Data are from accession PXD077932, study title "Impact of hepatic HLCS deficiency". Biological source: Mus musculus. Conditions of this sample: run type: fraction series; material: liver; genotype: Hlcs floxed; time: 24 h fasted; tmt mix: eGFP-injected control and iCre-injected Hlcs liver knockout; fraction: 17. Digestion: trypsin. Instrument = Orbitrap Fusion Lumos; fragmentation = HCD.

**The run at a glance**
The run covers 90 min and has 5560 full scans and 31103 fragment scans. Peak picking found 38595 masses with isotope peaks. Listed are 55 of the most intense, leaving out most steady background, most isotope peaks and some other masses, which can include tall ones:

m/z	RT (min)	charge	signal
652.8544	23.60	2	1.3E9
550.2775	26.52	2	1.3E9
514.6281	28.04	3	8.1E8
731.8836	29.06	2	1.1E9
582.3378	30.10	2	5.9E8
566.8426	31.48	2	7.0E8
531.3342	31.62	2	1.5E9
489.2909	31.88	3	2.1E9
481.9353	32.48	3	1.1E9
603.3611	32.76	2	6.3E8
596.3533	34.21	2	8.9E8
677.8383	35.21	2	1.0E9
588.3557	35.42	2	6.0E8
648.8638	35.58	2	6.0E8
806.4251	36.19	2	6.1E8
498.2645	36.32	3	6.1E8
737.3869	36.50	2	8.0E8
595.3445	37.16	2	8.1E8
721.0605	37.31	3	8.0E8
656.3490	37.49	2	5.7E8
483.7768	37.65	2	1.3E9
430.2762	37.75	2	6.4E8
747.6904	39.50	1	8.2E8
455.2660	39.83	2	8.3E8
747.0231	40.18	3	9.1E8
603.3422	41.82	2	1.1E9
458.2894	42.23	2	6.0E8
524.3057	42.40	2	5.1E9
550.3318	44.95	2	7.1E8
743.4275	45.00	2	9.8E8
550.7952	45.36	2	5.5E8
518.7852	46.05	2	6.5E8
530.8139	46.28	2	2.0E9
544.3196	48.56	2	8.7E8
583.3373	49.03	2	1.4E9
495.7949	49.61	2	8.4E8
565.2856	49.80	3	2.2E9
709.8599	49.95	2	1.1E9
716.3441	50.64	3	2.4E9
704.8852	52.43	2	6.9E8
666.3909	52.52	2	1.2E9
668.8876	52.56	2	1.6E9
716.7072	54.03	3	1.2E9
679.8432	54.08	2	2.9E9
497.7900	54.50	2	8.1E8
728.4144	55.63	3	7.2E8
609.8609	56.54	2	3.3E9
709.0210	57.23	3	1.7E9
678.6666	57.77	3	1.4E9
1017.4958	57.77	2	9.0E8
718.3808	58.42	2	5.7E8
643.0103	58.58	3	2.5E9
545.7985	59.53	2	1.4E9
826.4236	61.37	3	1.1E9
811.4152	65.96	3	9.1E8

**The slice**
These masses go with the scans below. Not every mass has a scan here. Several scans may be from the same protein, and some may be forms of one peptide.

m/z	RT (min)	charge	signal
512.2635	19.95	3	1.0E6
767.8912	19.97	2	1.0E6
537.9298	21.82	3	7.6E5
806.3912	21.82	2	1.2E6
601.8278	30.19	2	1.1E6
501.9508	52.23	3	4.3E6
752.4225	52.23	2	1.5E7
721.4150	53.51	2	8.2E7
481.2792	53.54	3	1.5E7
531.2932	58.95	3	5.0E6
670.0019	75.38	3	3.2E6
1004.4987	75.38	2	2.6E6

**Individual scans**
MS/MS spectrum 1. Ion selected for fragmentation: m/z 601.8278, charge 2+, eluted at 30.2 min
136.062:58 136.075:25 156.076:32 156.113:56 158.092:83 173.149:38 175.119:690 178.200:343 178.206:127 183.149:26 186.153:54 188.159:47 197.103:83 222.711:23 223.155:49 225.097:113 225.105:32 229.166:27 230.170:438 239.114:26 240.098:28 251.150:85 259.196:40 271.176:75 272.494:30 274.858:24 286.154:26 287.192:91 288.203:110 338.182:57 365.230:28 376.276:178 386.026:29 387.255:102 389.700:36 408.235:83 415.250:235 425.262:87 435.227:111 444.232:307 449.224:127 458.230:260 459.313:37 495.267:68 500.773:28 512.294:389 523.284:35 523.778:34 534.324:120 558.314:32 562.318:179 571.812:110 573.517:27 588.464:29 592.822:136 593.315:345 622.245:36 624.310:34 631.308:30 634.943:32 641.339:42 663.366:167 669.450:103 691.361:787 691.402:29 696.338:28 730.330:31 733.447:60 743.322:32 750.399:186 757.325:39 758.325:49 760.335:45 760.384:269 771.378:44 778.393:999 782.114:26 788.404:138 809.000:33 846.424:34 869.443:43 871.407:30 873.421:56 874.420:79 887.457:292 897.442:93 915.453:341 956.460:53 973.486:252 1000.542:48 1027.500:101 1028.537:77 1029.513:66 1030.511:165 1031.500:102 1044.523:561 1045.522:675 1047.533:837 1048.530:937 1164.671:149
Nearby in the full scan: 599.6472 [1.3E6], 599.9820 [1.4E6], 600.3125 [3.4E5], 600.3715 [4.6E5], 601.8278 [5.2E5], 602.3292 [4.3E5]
Annotation: 175.119 [y1 +R]; 288.203 [y2 +L]; 425.262 [y3 +H]; 512.294 [y4 +S]; 641.339 [y5 +E]; 788.404 [y6 +F]; 287.192 [b1 +[TMT6plex]-G]; 415.250 [b2 +Q]; 562.318 [b3 +F]; 691.361 [b4 +E]; 778.393 [b5 +S]; 915.453 [b6 +H]; 458.230 [b6++]; 1028.537 [b7 +L]; 158.092 [y1-NH3]; 271.176 [y2-NH3]; 408.235 [y3-NH3]; 495.267 [y4-NH3]; 624.310 [y5-NH3]; 771.378 [y6-NH3]; 760.384 [b5-H2O]; 897.442 [b6-H2O]; 449.224 [b6-H2O++]; 259.196 [a1]; 387.255 [a2]; 534.324 [a3]; 663.366 [a4]; 750.399 [a5]; 887.457 [a6]; 1000.542 [a7]; 592.822 [parent-H2O++]; 593.315 [parent-NH3++]; 197.103 [internal-SH-CO]; 223.155 [internal-HL-CO]; 225.097 [internal-SH]; 251.150 [internal-HL]; 338.182 [internal-SHL]; 230.170 [whole tag]
Top hit: [TMT6plex]-GQFESHLR, high
Source protein: Acid ceramidase (Asah1, Q9WV54)

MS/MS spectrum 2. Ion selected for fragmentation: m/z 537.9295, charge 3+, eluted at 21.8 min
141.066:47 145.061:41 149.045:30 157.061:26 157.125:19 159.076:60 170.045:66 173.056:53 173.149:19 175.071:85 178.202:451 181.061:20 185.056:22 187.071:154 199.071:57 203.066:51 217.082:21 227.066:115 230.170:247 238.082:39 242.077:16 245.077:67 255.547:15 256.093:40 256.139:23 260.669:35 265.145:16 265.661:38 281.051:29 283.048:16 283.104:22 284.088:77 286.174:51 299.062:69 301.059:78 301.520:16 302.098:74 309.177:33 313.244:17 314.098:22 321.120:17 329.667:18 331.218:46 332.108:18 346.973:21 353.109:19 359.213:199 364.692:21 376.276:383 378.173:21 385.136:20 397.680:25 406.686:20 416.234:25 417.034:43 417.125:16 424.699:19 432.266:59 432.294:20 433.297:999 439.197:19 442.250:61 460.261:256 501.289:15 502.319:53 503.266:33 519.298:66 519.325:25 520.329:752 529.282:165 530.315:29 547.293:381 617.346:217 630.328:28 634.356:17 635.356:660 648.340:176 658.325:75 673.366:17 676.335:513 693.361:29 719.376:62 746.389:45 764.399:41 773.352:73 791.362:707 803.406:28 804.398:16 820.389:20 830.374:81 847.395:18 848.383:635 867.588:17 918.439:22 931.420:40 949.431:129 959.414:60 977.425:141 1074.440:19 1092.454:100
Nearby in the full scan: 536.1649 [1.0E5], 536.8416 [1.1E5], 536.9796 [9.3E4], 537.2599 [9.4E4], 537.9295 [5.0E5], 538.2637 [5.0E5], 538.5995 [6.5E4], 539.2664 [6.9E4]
Annotation: 376.276 [y1 +K[TMT6plex]]; 433.297 [y2 +G]; 520.329 [y3 +S]; 260.669 [y3++]; 635.356 [y4 +D]; 764.399 [y5 +E]; 359.213 [b1 +[TMT6plex]-E]; 460.261 [b2 +T]; 547.293 [b3 +S]; 676.335 [b4 +E]; 791.362 [b5 +D]; 848.383 [b6 +G]; 977.425 [b7 +E]; 1092.454 [b8 +D]; 502.319 [y3-H2O]; 617.346 [y4-H2O]; 309.177 [y4-H2O++]; 746.389 [y5-H2O]; 803.406 [y6-H2O]; 804.398 [y6-NH3]; 918.439 [y7-H2O]; 442.250 [b2-H2O]; 529.282 [b3-H2O]; 658.325 [b4-H2O]; 773.352 [b5-H2O]; 830.374 [b6-H2O]; 959.414 [b7-H2O]; 1074.440 [b8-H2O]; 331.218 [a1]; 432.266 [a2]; 519.298 [a3]; 648.340 [a4]; 820.389 [a6]; 949.431 [a7]; 145.061 [internal-SG]; 159.076 [internal-GE-CO]; 173.056 [internal-DG]; 175.071 [internal-DS-CO]; 185.056 [internal-DS-H2O]; 187.071 [internal-GE]; 199.071 [internal-SE-H2O]; 203.066 [internal-DS]; 217.082 [internal-SE]; 227.066 [internal-ED-H2O]; 245.077 [internal-ED]; 284.088 [internal-EDG-H2O]; 302.098 [internal-EDG]; 314.098 [internal-SED-H2O]; 332.108 [internal-SED]; 417.125 [internal-DGED]; 230.170 [whole tag]
Top hit: [TMT6plex]-ETSEDGEDSGK[TMT6plex], high
Source protein: a variant or close relative of Phosphatase and actin regulator 4 (Phactr4, Q501J7)

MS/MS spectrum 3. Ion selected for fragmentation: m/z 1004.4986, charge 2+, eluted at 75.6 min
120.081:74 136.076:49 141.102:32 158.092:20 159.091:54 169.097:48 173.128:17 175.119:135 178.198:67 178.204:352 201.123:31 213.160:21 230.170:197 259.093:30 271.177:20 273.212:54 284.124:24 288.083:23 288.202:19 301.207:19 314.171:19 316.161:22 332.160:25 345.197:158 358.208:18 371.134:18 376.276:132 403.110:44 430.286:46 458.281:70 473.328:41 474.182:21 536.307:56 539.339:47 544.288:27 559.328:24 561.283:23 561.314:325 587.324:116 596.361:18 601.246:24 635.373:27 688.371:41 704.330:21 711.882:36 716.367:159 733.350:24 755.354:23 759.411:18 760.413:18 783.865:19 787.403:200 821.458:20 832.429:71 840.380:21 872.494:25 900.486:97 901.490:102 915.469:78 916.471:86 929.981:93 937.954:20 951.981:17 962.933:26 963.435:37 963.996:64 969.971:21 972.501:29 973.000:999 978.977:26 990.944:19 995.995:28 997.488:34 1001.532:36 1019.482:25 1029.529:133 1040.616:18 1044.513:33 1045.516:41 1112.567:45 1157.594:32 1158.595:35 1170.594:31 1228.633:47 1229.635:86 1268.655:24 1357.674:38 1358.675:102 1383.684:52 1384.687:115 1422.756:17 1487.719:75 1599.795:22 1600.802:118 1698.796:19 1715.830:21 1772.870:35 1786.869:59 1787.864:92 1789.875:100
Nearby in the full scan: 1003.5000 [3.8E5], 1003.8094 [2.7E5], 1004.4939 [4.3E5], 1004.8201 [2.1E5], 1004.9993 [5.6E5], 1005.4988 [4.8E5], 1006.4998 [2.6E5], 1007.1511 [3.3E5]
Annotation: 175.119 [y1 +R]; 288.202 [y2 +L]; 561.314 [y4 +WS]; 832.429 [y7 +GVD]; 345.197 [b1 +[TMT6plex]-D]; 458.281 [b2 +L]; 587.324 [b3 +E]; 716.367 [b4 +E]; 787.403 [b5 +A]; 900.486 [b6 +L]; 1029.529 [b7 +E]; 158.092 [y1-NH3]; 271.177 [y2-NH3]; 358.208 [y3-NH3]; 544.288 [y4-NH3]; 915.469 [y8-CH4SO]; 1044.513 [y9-CH4SO]; 1157.594 [y10-CH4SO]; 1228.633 [y11-CH4SO]; 1357.674 [y12-CH4SO]; 1599.795 [y14-CH4SO]; 1112.567 [b8-CH4SO]; 1268.655 [b10-CH4SO]; 1383.684 [b11-CH4SO]; 430.286 [a2]; 559.328 [a3]; 688.371 [a4]; 759.411 [a5]; 872.494 [a6]; 1001.532 [a7]; 972.501 [parent-CH4SO++]; 314.171 [internal-EAL]; 159.091 [immonium W]; 230.170 [whole tag]; 901.490 [b6 isotope]; 916.471 [y8-CH4SO isotope]; 1045.516 [y9-CH4SO isotope]; 1158.595 [y10-CH4SO isotope]
Top hit: [TMT6plex]-DLEEALEM[Oxidation]GVDWSLR, high
Source protein: RNA-splicing ligase RtcB homolog (Rtcb, Q99LF4)

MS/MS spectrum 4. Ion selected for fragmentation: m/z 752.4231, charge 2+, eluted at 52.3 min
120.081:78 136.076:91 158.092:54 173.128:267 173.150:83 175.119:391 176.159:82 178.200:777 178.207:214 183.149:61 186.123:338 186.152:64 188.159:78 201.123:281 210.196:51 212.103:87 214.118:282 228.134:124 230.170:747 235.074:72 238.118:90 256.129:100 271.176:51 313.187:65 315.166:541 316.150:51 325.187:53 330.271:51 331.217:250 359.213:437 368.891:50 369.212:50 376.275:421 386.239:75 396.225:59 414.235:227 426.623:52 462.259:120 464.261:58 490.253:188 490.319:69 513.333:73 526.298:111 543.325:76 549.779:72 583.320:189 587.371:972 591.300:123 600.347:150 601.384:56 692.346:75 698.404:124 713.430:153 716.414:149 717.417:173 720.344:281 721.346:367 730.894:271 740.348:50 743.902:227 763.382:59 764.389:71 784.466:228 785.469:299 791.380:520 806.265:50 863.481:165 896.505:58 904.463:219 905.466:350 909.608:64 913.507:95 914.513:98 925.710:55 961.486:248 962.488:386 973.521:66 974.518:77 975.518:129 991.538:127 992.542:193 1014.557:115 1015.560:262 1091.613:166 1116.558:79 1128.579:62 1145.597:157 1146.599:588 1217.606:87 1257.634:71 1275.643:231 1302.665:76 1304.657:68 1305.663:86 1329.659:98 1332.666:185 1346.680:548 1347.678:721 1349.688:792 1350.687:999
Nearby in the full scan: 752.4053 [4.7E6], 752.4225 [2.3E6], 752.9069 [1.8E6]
Annotation: 376.275 [y1 +K[TMT6plex]]; 490.319 [y2 +N]; 587.371 [y3 +P]; 716.414 [y4 +E]; 863.481 [y5 +F]; 991.538 [y6 +Q]; 201.123 [b2 +TV]; 315.166 [b3 +N]; 414.235 [b4 +V]; 698.404 [y4-H2O]; 973.521 [y6-H2O]; 974.518 [y6-NH3]; 396.225 [b4-H2O]; 173.128 [a2]; 386.239 [a4]; 743.902 [parent-NH3++]; 120.081 [immonium F]; 230.170 [whole tag]
Top hit: TVNVVQFEPNK[TMT6plex], high
Source protein: Glycine--tRNA ligase (Gars1, Q9CZD3)

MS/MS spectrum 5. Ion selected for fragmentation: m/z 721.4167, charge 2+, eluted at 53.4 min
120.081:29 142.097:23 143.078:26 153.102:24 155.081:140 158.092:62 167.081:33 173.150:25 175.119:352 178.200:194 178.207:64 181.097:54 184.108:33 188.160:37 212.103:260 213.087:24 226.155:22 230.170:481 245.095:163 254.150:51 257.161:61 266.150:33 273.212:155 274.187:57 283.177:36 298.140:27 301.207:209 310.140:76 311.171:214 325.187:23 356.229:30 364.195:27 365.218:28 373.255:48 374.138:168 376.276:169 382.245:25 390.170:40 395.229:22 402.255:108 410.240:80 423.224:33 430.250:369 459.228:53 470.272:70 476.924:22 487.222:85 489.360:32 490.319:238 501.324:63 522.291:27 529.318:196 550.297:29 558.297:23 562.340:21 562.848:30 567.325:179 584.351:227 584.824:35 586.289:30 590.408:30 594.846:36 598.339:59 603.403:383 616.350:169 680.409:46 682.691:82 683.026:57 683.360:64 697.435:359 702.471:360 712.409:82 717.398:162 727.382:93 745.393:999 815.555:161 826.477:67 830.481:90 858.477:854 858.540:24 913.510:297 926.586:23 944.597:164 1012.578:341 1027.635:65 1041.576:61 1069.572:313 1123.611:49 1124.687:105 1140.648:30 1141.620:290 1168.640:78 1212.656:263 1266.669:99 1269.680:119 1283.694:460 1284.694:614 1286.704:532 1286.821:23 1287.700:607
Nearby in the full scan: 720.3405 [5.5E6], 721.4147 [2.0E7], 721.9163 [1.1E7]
Annotation: 175.119 [y1 +R]; 274.187 [y2 +V]; 373.255 [y3 +V]; 584.351 [y5 +PN]; 697.435 [y6 +L]; 826.477 [y7 +E]; 913.510 [y8 +S]; 1012.578 [y9 +V]; 1141.620 [y10 +E]; 301.207 [b1 +[TMT6plex]-A]; 430.250 [b2 +E]; 529.318 [b3 +V]; 616.350 [b4 +S]; 745.393 [b5 +E]; 858.477 [b6 +L]; 1069.572 [b8 +PN]; 1168.640 [b9 +V]; 158.092 [y1-NH3]; 257.161 [y2-NH3]; 356.229 [y3-NH3]; 470.272 [y4-NH3]; 567.325 [y5-NH3]; 680.409 [y6-NH3]; 1123.611 [y10-H2O]; 598.339 [b4-H2O]; 727.382 [b5-H2O]; 273.212 [a1]; 402.255 [a2]; 501.324 [a3]; 717.398 [a5]; 830.481 [a6]; 1041.576 [a8]; 1140.648 [a9]; 712.409 [parent-H2O++]; 184.108 [internal-PN-CO]; 212.103 [internal-PN]; 311.171 [internal-PNV]; 325.187 [internal-LPN]; 410.240 [internal-PNVV]; 230.170 [whole tag]
Top hit: [TMT6plex]-AEVSELPNVVR, high
Source protein: Glycine--tRNA ligase (Gars1, Q9CZD3)

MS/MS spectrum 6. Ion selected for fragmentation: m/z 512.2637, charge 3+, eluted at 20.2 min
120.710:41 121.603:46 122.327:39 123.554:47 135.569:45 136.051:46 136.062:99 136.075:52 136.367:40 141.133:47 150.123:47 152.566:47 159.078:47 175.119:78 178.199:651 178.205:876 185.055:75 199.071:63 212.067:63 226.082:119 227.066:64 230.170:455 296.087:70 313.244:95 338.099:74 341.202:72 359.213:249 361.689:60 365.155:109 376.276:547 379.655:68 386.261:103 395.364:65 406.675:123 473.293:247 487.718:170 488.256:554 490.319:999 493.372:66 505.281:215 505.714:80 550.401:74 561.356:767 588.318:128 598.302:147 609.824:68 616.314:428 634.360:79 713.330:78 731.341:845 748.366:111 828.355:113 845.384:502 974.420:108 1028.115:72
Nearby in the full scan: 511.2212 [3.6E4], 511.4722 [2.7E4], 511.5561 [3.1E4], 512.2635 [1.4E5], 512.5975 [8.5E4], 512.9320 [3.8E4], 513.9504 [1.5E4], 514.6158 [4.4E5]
Annotation: 376.276 [y1 +K[TMT6plex]]; 490.319 [y2 +N]; 561.356 [y3 +A]; 359.213 [b1 +[TMT6plex]-E]; 488.256 [b2 +E]; 616.314 [b3 +Q]; 731.341 [b4 +D]; 845.384 [b5 +N]; 974.420 [b6 +E]; 473.293 [y2-NH3]; 598.302 [b3-H2O]; 713.330 [b4-H2O]; 828.355 [b5-NH3]; 588.318 [a3]; 230.170 [whole tag]
Top hit: [TMT6plex]-EEQDNEANK[TMT6plex], high
Source protein: Broad substrate specificity ATP-binding cassette transporter ABCG2 (Abcg2, Q7TMS5)

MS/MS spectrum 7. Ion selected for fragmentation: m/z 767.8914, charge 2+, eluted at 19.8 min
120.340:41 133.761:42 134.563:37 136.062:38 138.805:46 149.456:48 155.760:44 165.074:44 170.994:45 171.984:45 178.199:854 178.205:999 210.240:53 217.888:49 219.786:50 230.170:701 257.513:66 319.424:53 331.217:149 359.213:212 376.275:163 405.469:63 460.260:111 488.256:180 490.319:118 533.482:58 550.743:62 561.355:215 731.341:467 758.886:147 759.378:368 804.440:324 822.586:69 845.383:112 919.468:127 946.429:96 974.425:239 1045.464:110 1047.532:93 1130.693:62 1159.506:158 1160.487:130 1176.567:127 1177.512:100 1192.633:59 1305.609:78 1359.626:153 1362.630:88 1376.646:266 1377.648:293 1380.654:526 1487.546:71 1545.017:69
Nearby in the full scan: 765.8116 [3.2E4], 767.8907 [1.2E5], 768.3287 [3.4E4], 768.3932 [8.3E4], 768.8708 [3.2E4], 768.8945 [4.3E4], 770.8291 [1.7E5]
Same neutral mass as scan 6, at another charge and at about the same time. Shared peaks include that scan's b1, b2, b4, b5, b6, y1, y2 and y3.
Annotation: 376.275 [y1 +K[TMT6plex]]; 490.319 [y2 +N]; 561.355 [y3 +A]; 804.440 [y5 +NE]; 919.468 [y6 +D]; 1047.532 [y7 +Q]; 1176.567 [y8 +E]; 359.213 [b1 +[TMT6plex]-E]; 488.256 [b2 +E]; 731.341 [b4 +QD]; 845.383 [b5 +N]; 974.425 [b6 +E]; 1045.464 [b7 +A]; 1159.506 [b8 +N]; 331.217 [a1]; 460.260 [a2]; 946.429 [a6]; 758.886 [parent-H2O++]; 759.378 [parent-NH3++]; 230.170 [whole tag]
Top hit: [TMT6plex]-EEQDNEANK[TMT6plex], high
Source protein: Broad substrate specificity ATP-binding cassette transporter ABCG2 (Abcg2, Q7TMS5)

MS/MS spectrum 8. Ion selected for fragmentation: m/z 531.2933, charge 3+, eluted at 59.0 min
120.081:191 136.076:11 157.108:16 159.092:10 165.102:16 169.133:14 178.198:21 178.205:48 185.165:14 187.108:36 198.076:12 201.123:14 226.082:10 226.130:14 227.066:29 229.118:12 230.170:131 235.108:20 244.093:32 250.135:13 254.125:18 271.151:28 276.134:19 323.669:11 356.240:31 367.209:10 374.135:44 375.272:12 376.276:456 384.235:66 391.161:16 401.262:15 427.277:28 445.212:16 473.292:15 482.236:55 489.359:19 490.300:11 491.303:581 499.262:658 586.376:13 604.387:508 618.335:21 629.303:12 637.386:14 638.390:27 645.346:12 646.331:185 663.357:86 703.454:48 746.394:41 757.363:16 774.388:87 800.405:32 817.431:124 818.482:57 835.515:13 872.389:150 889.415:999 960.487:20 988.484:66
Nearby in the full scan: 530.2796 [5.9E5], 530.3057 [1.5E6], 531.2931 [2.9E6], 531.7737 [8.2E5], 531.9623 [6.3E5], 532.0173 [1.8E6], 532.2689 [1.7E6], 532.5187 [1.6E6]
Annotation: 376.276 [y1 +K[TMT6plex]]; 491.303 [y2 +D]; 604.387 [y3 +L]; 703.454 [y4 +V]; 818.482 [y5 +D]; 271.151 [b2 +RN]; 384.235 [b3 +L]; 499.262 [b4 +D]; 250.135 [b4++]; 646.331 [b5 +F]; 323.669 [b5++]; 774.388 [b6 +Q]; 889.415 [b7 +D]; 445.212 [b7++]; 988.484 [b8 +V]; 473.292 [y2-H2O]; 586.376 [y3-H2O]; 254.125 [b2-NH3]; 367.209 [b3-NH3]; 482.236 [b4-NH3]; 629.303 [b5-NH3]; 757.363 [b6-NH3]; 872.389 [b7-NH3]; 356.240 [a3]; 618.335 [a5]; 746.394 [a6]; 960.487 [a8]; 201.123 [internal-LD-CO]; 229.118 [internal-LD]; 244.093 [internal-QD]; 276.134 [internal-FQ]; 391.161 [internal-DFQ]; 120.081 [immonium F]; 230.170 [whole tag]
Top hit: RNLDFQDVLDK[TMT6plex], high
Source protein: RNA-splicing ligase RtcB homolog (Rtcb, Q99LF4)

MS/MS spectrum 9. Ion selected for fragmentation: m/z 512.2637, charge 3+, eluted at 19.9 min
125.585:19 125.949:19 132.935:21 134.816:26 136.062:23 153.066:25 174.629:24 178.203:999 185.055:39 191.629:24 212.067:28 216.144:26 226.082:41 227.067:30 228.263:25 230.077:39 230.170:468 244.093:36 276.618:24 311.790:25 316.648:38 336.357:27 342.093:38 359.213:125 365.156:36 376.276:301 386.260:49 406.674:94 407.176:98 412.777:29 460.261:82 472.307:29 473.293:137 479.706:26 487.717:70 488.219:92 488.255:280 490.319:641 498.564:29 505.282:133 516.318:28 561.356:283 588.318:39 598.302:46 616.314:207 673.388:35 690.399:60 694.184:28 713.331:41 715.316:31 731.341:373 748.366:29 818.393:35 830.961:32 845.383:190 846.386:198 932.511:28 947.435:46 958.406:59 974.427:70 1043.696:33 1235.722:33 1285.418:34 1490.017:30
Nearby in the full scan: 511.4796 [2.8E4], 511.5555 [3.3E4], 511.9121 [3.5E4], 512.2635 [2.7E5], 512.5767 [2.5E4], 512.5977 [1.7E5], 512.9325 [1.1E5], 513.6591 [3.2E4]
The same precursor as scan 6 and at about the same time. The peaks in common include that scan's b2, b3, b4, b5, b6, y1, y2 and y3.
Annotation: 376.276 [y1 +K[TMT6plex]]; 490.319 [y2 +N]; 561.356 [y3 +A]; 690.399 [y4 +E]; 359.213 [b1 +[TMT6plex]-E]; 488.255 [b2 +E]; 616.314 [b3 +Q]; 731.341 [b4 +D]; 845.383 [b5 +N]; 974.427 [b6 +E]; 472.307 [y2-H2O]; 473.293 [y2-NH3]; 598.302 [b3-H2O]; 713.331 [b4-H2O]; 460.261 [a2]; 588.318 [a3]; 230.077 [internal-DN]; 244.093 [internal-QD]; 230.170 [whole tag]; 846.386 [b5 isotope]
Top hit: [TMT6plex]-EEQDNEANK[TMT6plex], high
Source protein: Broad substrate specificity ATP-binding cassette transporter ABCG2 (Abcg2, Q7TMS5)

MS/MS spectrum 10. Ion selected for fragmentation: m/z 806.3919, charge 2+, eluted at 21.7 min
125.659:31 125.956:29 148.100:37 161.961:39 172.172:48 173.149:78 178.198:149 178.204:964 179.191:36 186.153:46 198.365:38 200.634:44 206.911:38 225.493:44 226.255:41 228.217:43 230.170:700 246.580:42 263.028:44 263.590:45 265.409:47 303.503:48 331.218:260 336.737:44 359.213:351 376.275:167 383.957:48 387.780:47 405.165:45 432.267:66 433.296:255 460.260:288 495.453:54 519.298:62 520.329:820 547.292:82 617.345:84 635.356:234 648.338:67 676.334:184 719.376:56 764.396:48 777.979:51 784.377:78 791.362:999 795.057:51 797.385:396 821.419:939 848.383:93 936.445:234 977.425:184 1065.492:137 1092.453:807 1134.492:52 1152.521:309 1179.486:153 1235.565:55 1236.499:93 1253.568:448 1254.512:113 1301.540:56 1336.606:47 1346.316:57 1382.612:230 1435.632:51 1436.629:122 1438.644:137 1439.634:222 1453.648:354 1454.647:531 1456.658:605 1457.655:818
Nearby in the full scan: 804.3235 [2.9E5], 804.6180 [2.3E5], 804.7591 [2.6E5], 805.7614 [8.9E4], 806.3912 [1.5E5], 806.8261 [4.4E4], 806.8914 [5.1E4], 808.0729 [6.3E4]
Same neutral mass as scan 2, at another charge and at about the same time. Recurring here: scan 2's b6, b7, b8, y1, y2, y3, y4 and y5.
Annotation: 376.275 [y1 +K[TMT6plex]]; 433.296 [y2 +G]; 520.329 [y3 +S]; 635.356 [y4 +D]; 764.396 [y5 +E]; 821.419 [y6 +G]; 936.445 [y7 +D]; 1065.492 [y8 +E]; 1152.521 [y9 +S]; 1253.568 [y10 +T]; 359.213 [b1 +[TMT6plex]-E]; 460.260 [b2 +T]; 547.292 [b3 +S]; 676.334 [b4 +E]; 791.362 [b5 +D]; 848.383 [b6 +G]; 977.425 [b7 +E]; 1092.453 [b8 +D]; 1179.486 [b9 +S]; 1236.499 [b10 +G]; 617.345 [y4-H2O]; 1235.565 [y10-H2O]; 331.218 [a1]; 432.267 [a2]; 519.298 [a3]; 648.338 [a4]; 797.385 [parent-H2O++]; 230.170 [whole tag]
Top hit: [TMT6plex]-ETSEDGEDSGK[TMT6plex], high
Source protein: a variant or close relative of Phosphatase and actin regulator 4 (Phactr4, Q501J7)

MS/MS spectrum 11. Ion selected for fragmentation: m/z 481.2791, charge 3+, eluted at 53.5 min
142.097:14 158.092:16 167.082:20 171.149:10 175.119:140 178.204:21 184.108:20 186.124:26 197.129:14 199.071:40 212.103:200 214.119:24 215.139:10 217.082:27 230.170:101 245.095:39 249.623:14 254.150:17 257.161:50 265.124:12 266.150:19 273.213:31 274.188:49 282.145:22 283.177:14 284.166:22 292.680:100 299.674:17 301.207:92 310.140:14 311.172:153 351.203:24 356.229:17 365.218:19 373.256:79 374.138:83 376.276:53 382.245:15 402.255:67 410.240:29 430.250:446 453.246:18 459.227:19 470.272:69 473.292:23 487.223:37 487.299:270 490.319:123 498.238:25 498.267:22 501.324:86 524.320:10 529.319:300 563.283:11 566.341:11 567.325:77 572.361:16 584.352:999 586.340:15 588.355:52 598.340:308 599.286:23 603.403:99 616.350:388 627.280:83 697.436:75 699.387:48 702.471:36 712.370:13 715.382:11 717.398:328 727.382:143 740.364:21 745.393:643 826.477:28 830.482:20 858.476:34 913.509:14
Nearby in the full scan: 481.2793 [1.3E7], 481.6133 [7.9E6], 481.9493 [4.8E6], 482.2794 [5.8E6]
Same neutral mass as scan 5, at another charge and at about the same time. Shared peaks include scan 5's b6, y1, y2, y3, y5, y6, y7 and y8.
Annotation: 175.119 [y1 +R]; 274.188 [y2 +V]; 373.256 [y3 +V]; 487.299 [y4 +N]; 584.352 [y5 +P]; 292.680 [y5++]; 697.436 [y6 +L]; 826.477 [y7 +E]; 913.509 [y8 +S]; 301.207 [b1 +[TMT6plex]-A]; 430.250 [b2 +E]; 529.319 [b3 +V]; 616.350 [b4 +S]; 745.393 [b5 +E]; 858.476 [b6 +L]; 158.092 [y1-NH3]; 257.161 [y2-NH3]; 356.229 [y3-NH3]; 470.272 [y4-NH3]; 567.325 [y5-NH3]; 284.166 [y5-NH3++]; 598.340 [b4-H2O]; 727.382 [b5-H2O]; 273.213 [a1]; 402.255 [a2]; 501.324 [a3]; 588.355 [a4]; 717.398 [a5]; 830.482 [a6]; 184.108 [internal-PN-CO]; 186.124 [internal-NV-CO]; 199.071 [internal-SE-H2O]; 212.103 [internal-PN]; 214.119 [internal-NV]; 217.082 [internal-SE]; 311.172 [internal-PNV]; 410.240 [internal-PNVV]; 230.170 [whole tag]
Top hit: [TMT6plex]-AEVSELPNVVR, high
Source protein: Glycine--tRNA ligase (Gars1, Q9CZD3)

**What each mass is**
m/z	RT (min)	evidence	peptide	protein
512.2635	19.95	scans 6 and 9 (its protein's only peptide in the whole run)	[TMT6plex]-EEQDNEANK[TMT6plex]	Abcg2 (rests on one peptide)
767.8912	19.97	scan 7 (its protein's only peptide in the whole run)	[TMT6plex]-EEQDNEANK[TMT6plex]	Abcg2 (rests on one peptide)
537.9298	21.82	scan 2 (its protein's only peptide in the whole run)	[TMT6plex]-ETSEDGEDSGK[TMT6plex]	a variant or close relative of Phactr4 (rests on one peptide)
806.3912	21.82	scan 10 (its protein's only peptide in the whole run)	[TMT6plex]-ETSEDGEDSGK[TMT6plex]	a variant or close relative of Phactr4 (rests on one peptide)
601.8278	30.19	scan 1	[TMT6plex]-GQFESHLR	Asah1
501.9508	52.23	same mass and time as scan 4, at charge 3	TVNVVQFEPNK[TMT6plex]	Gars1
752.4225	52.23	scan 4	TVNVVQFEPNK[TMT6plex]	Gars1
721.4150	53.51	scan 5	[TMT6plex]-AEVSELPNVVR	Gars1
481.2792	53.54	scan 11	[TMT6plex]-AEVSELPNVVR	Gars1
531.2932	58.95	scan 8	RNLDFQDVLDK[TMT6plex]	Rtcb
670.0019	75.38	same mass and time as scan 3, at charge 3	[TMT6plex]-DLEEALEM[Oxidation]GVDWSLR	Rtcb
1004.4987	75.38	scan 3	[TMT6plex]-DLEEALEM[Oxidation]GVDWSLR	Rtcb

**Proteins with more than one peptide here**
- Scans 3 and 8: 2 peptides of RNA-splicing ligase RtcB homolog (Rtcb, Q99LF4). These scans cover residues 167-181 and 441-451 of its 505 residues.
- Scans 4, 5 and 11: 2 peptides of Glycine--tRNA ligase (Gars1, Q9CZD3). These scans cover residues 481-491 and 687-697 of its 729 residues.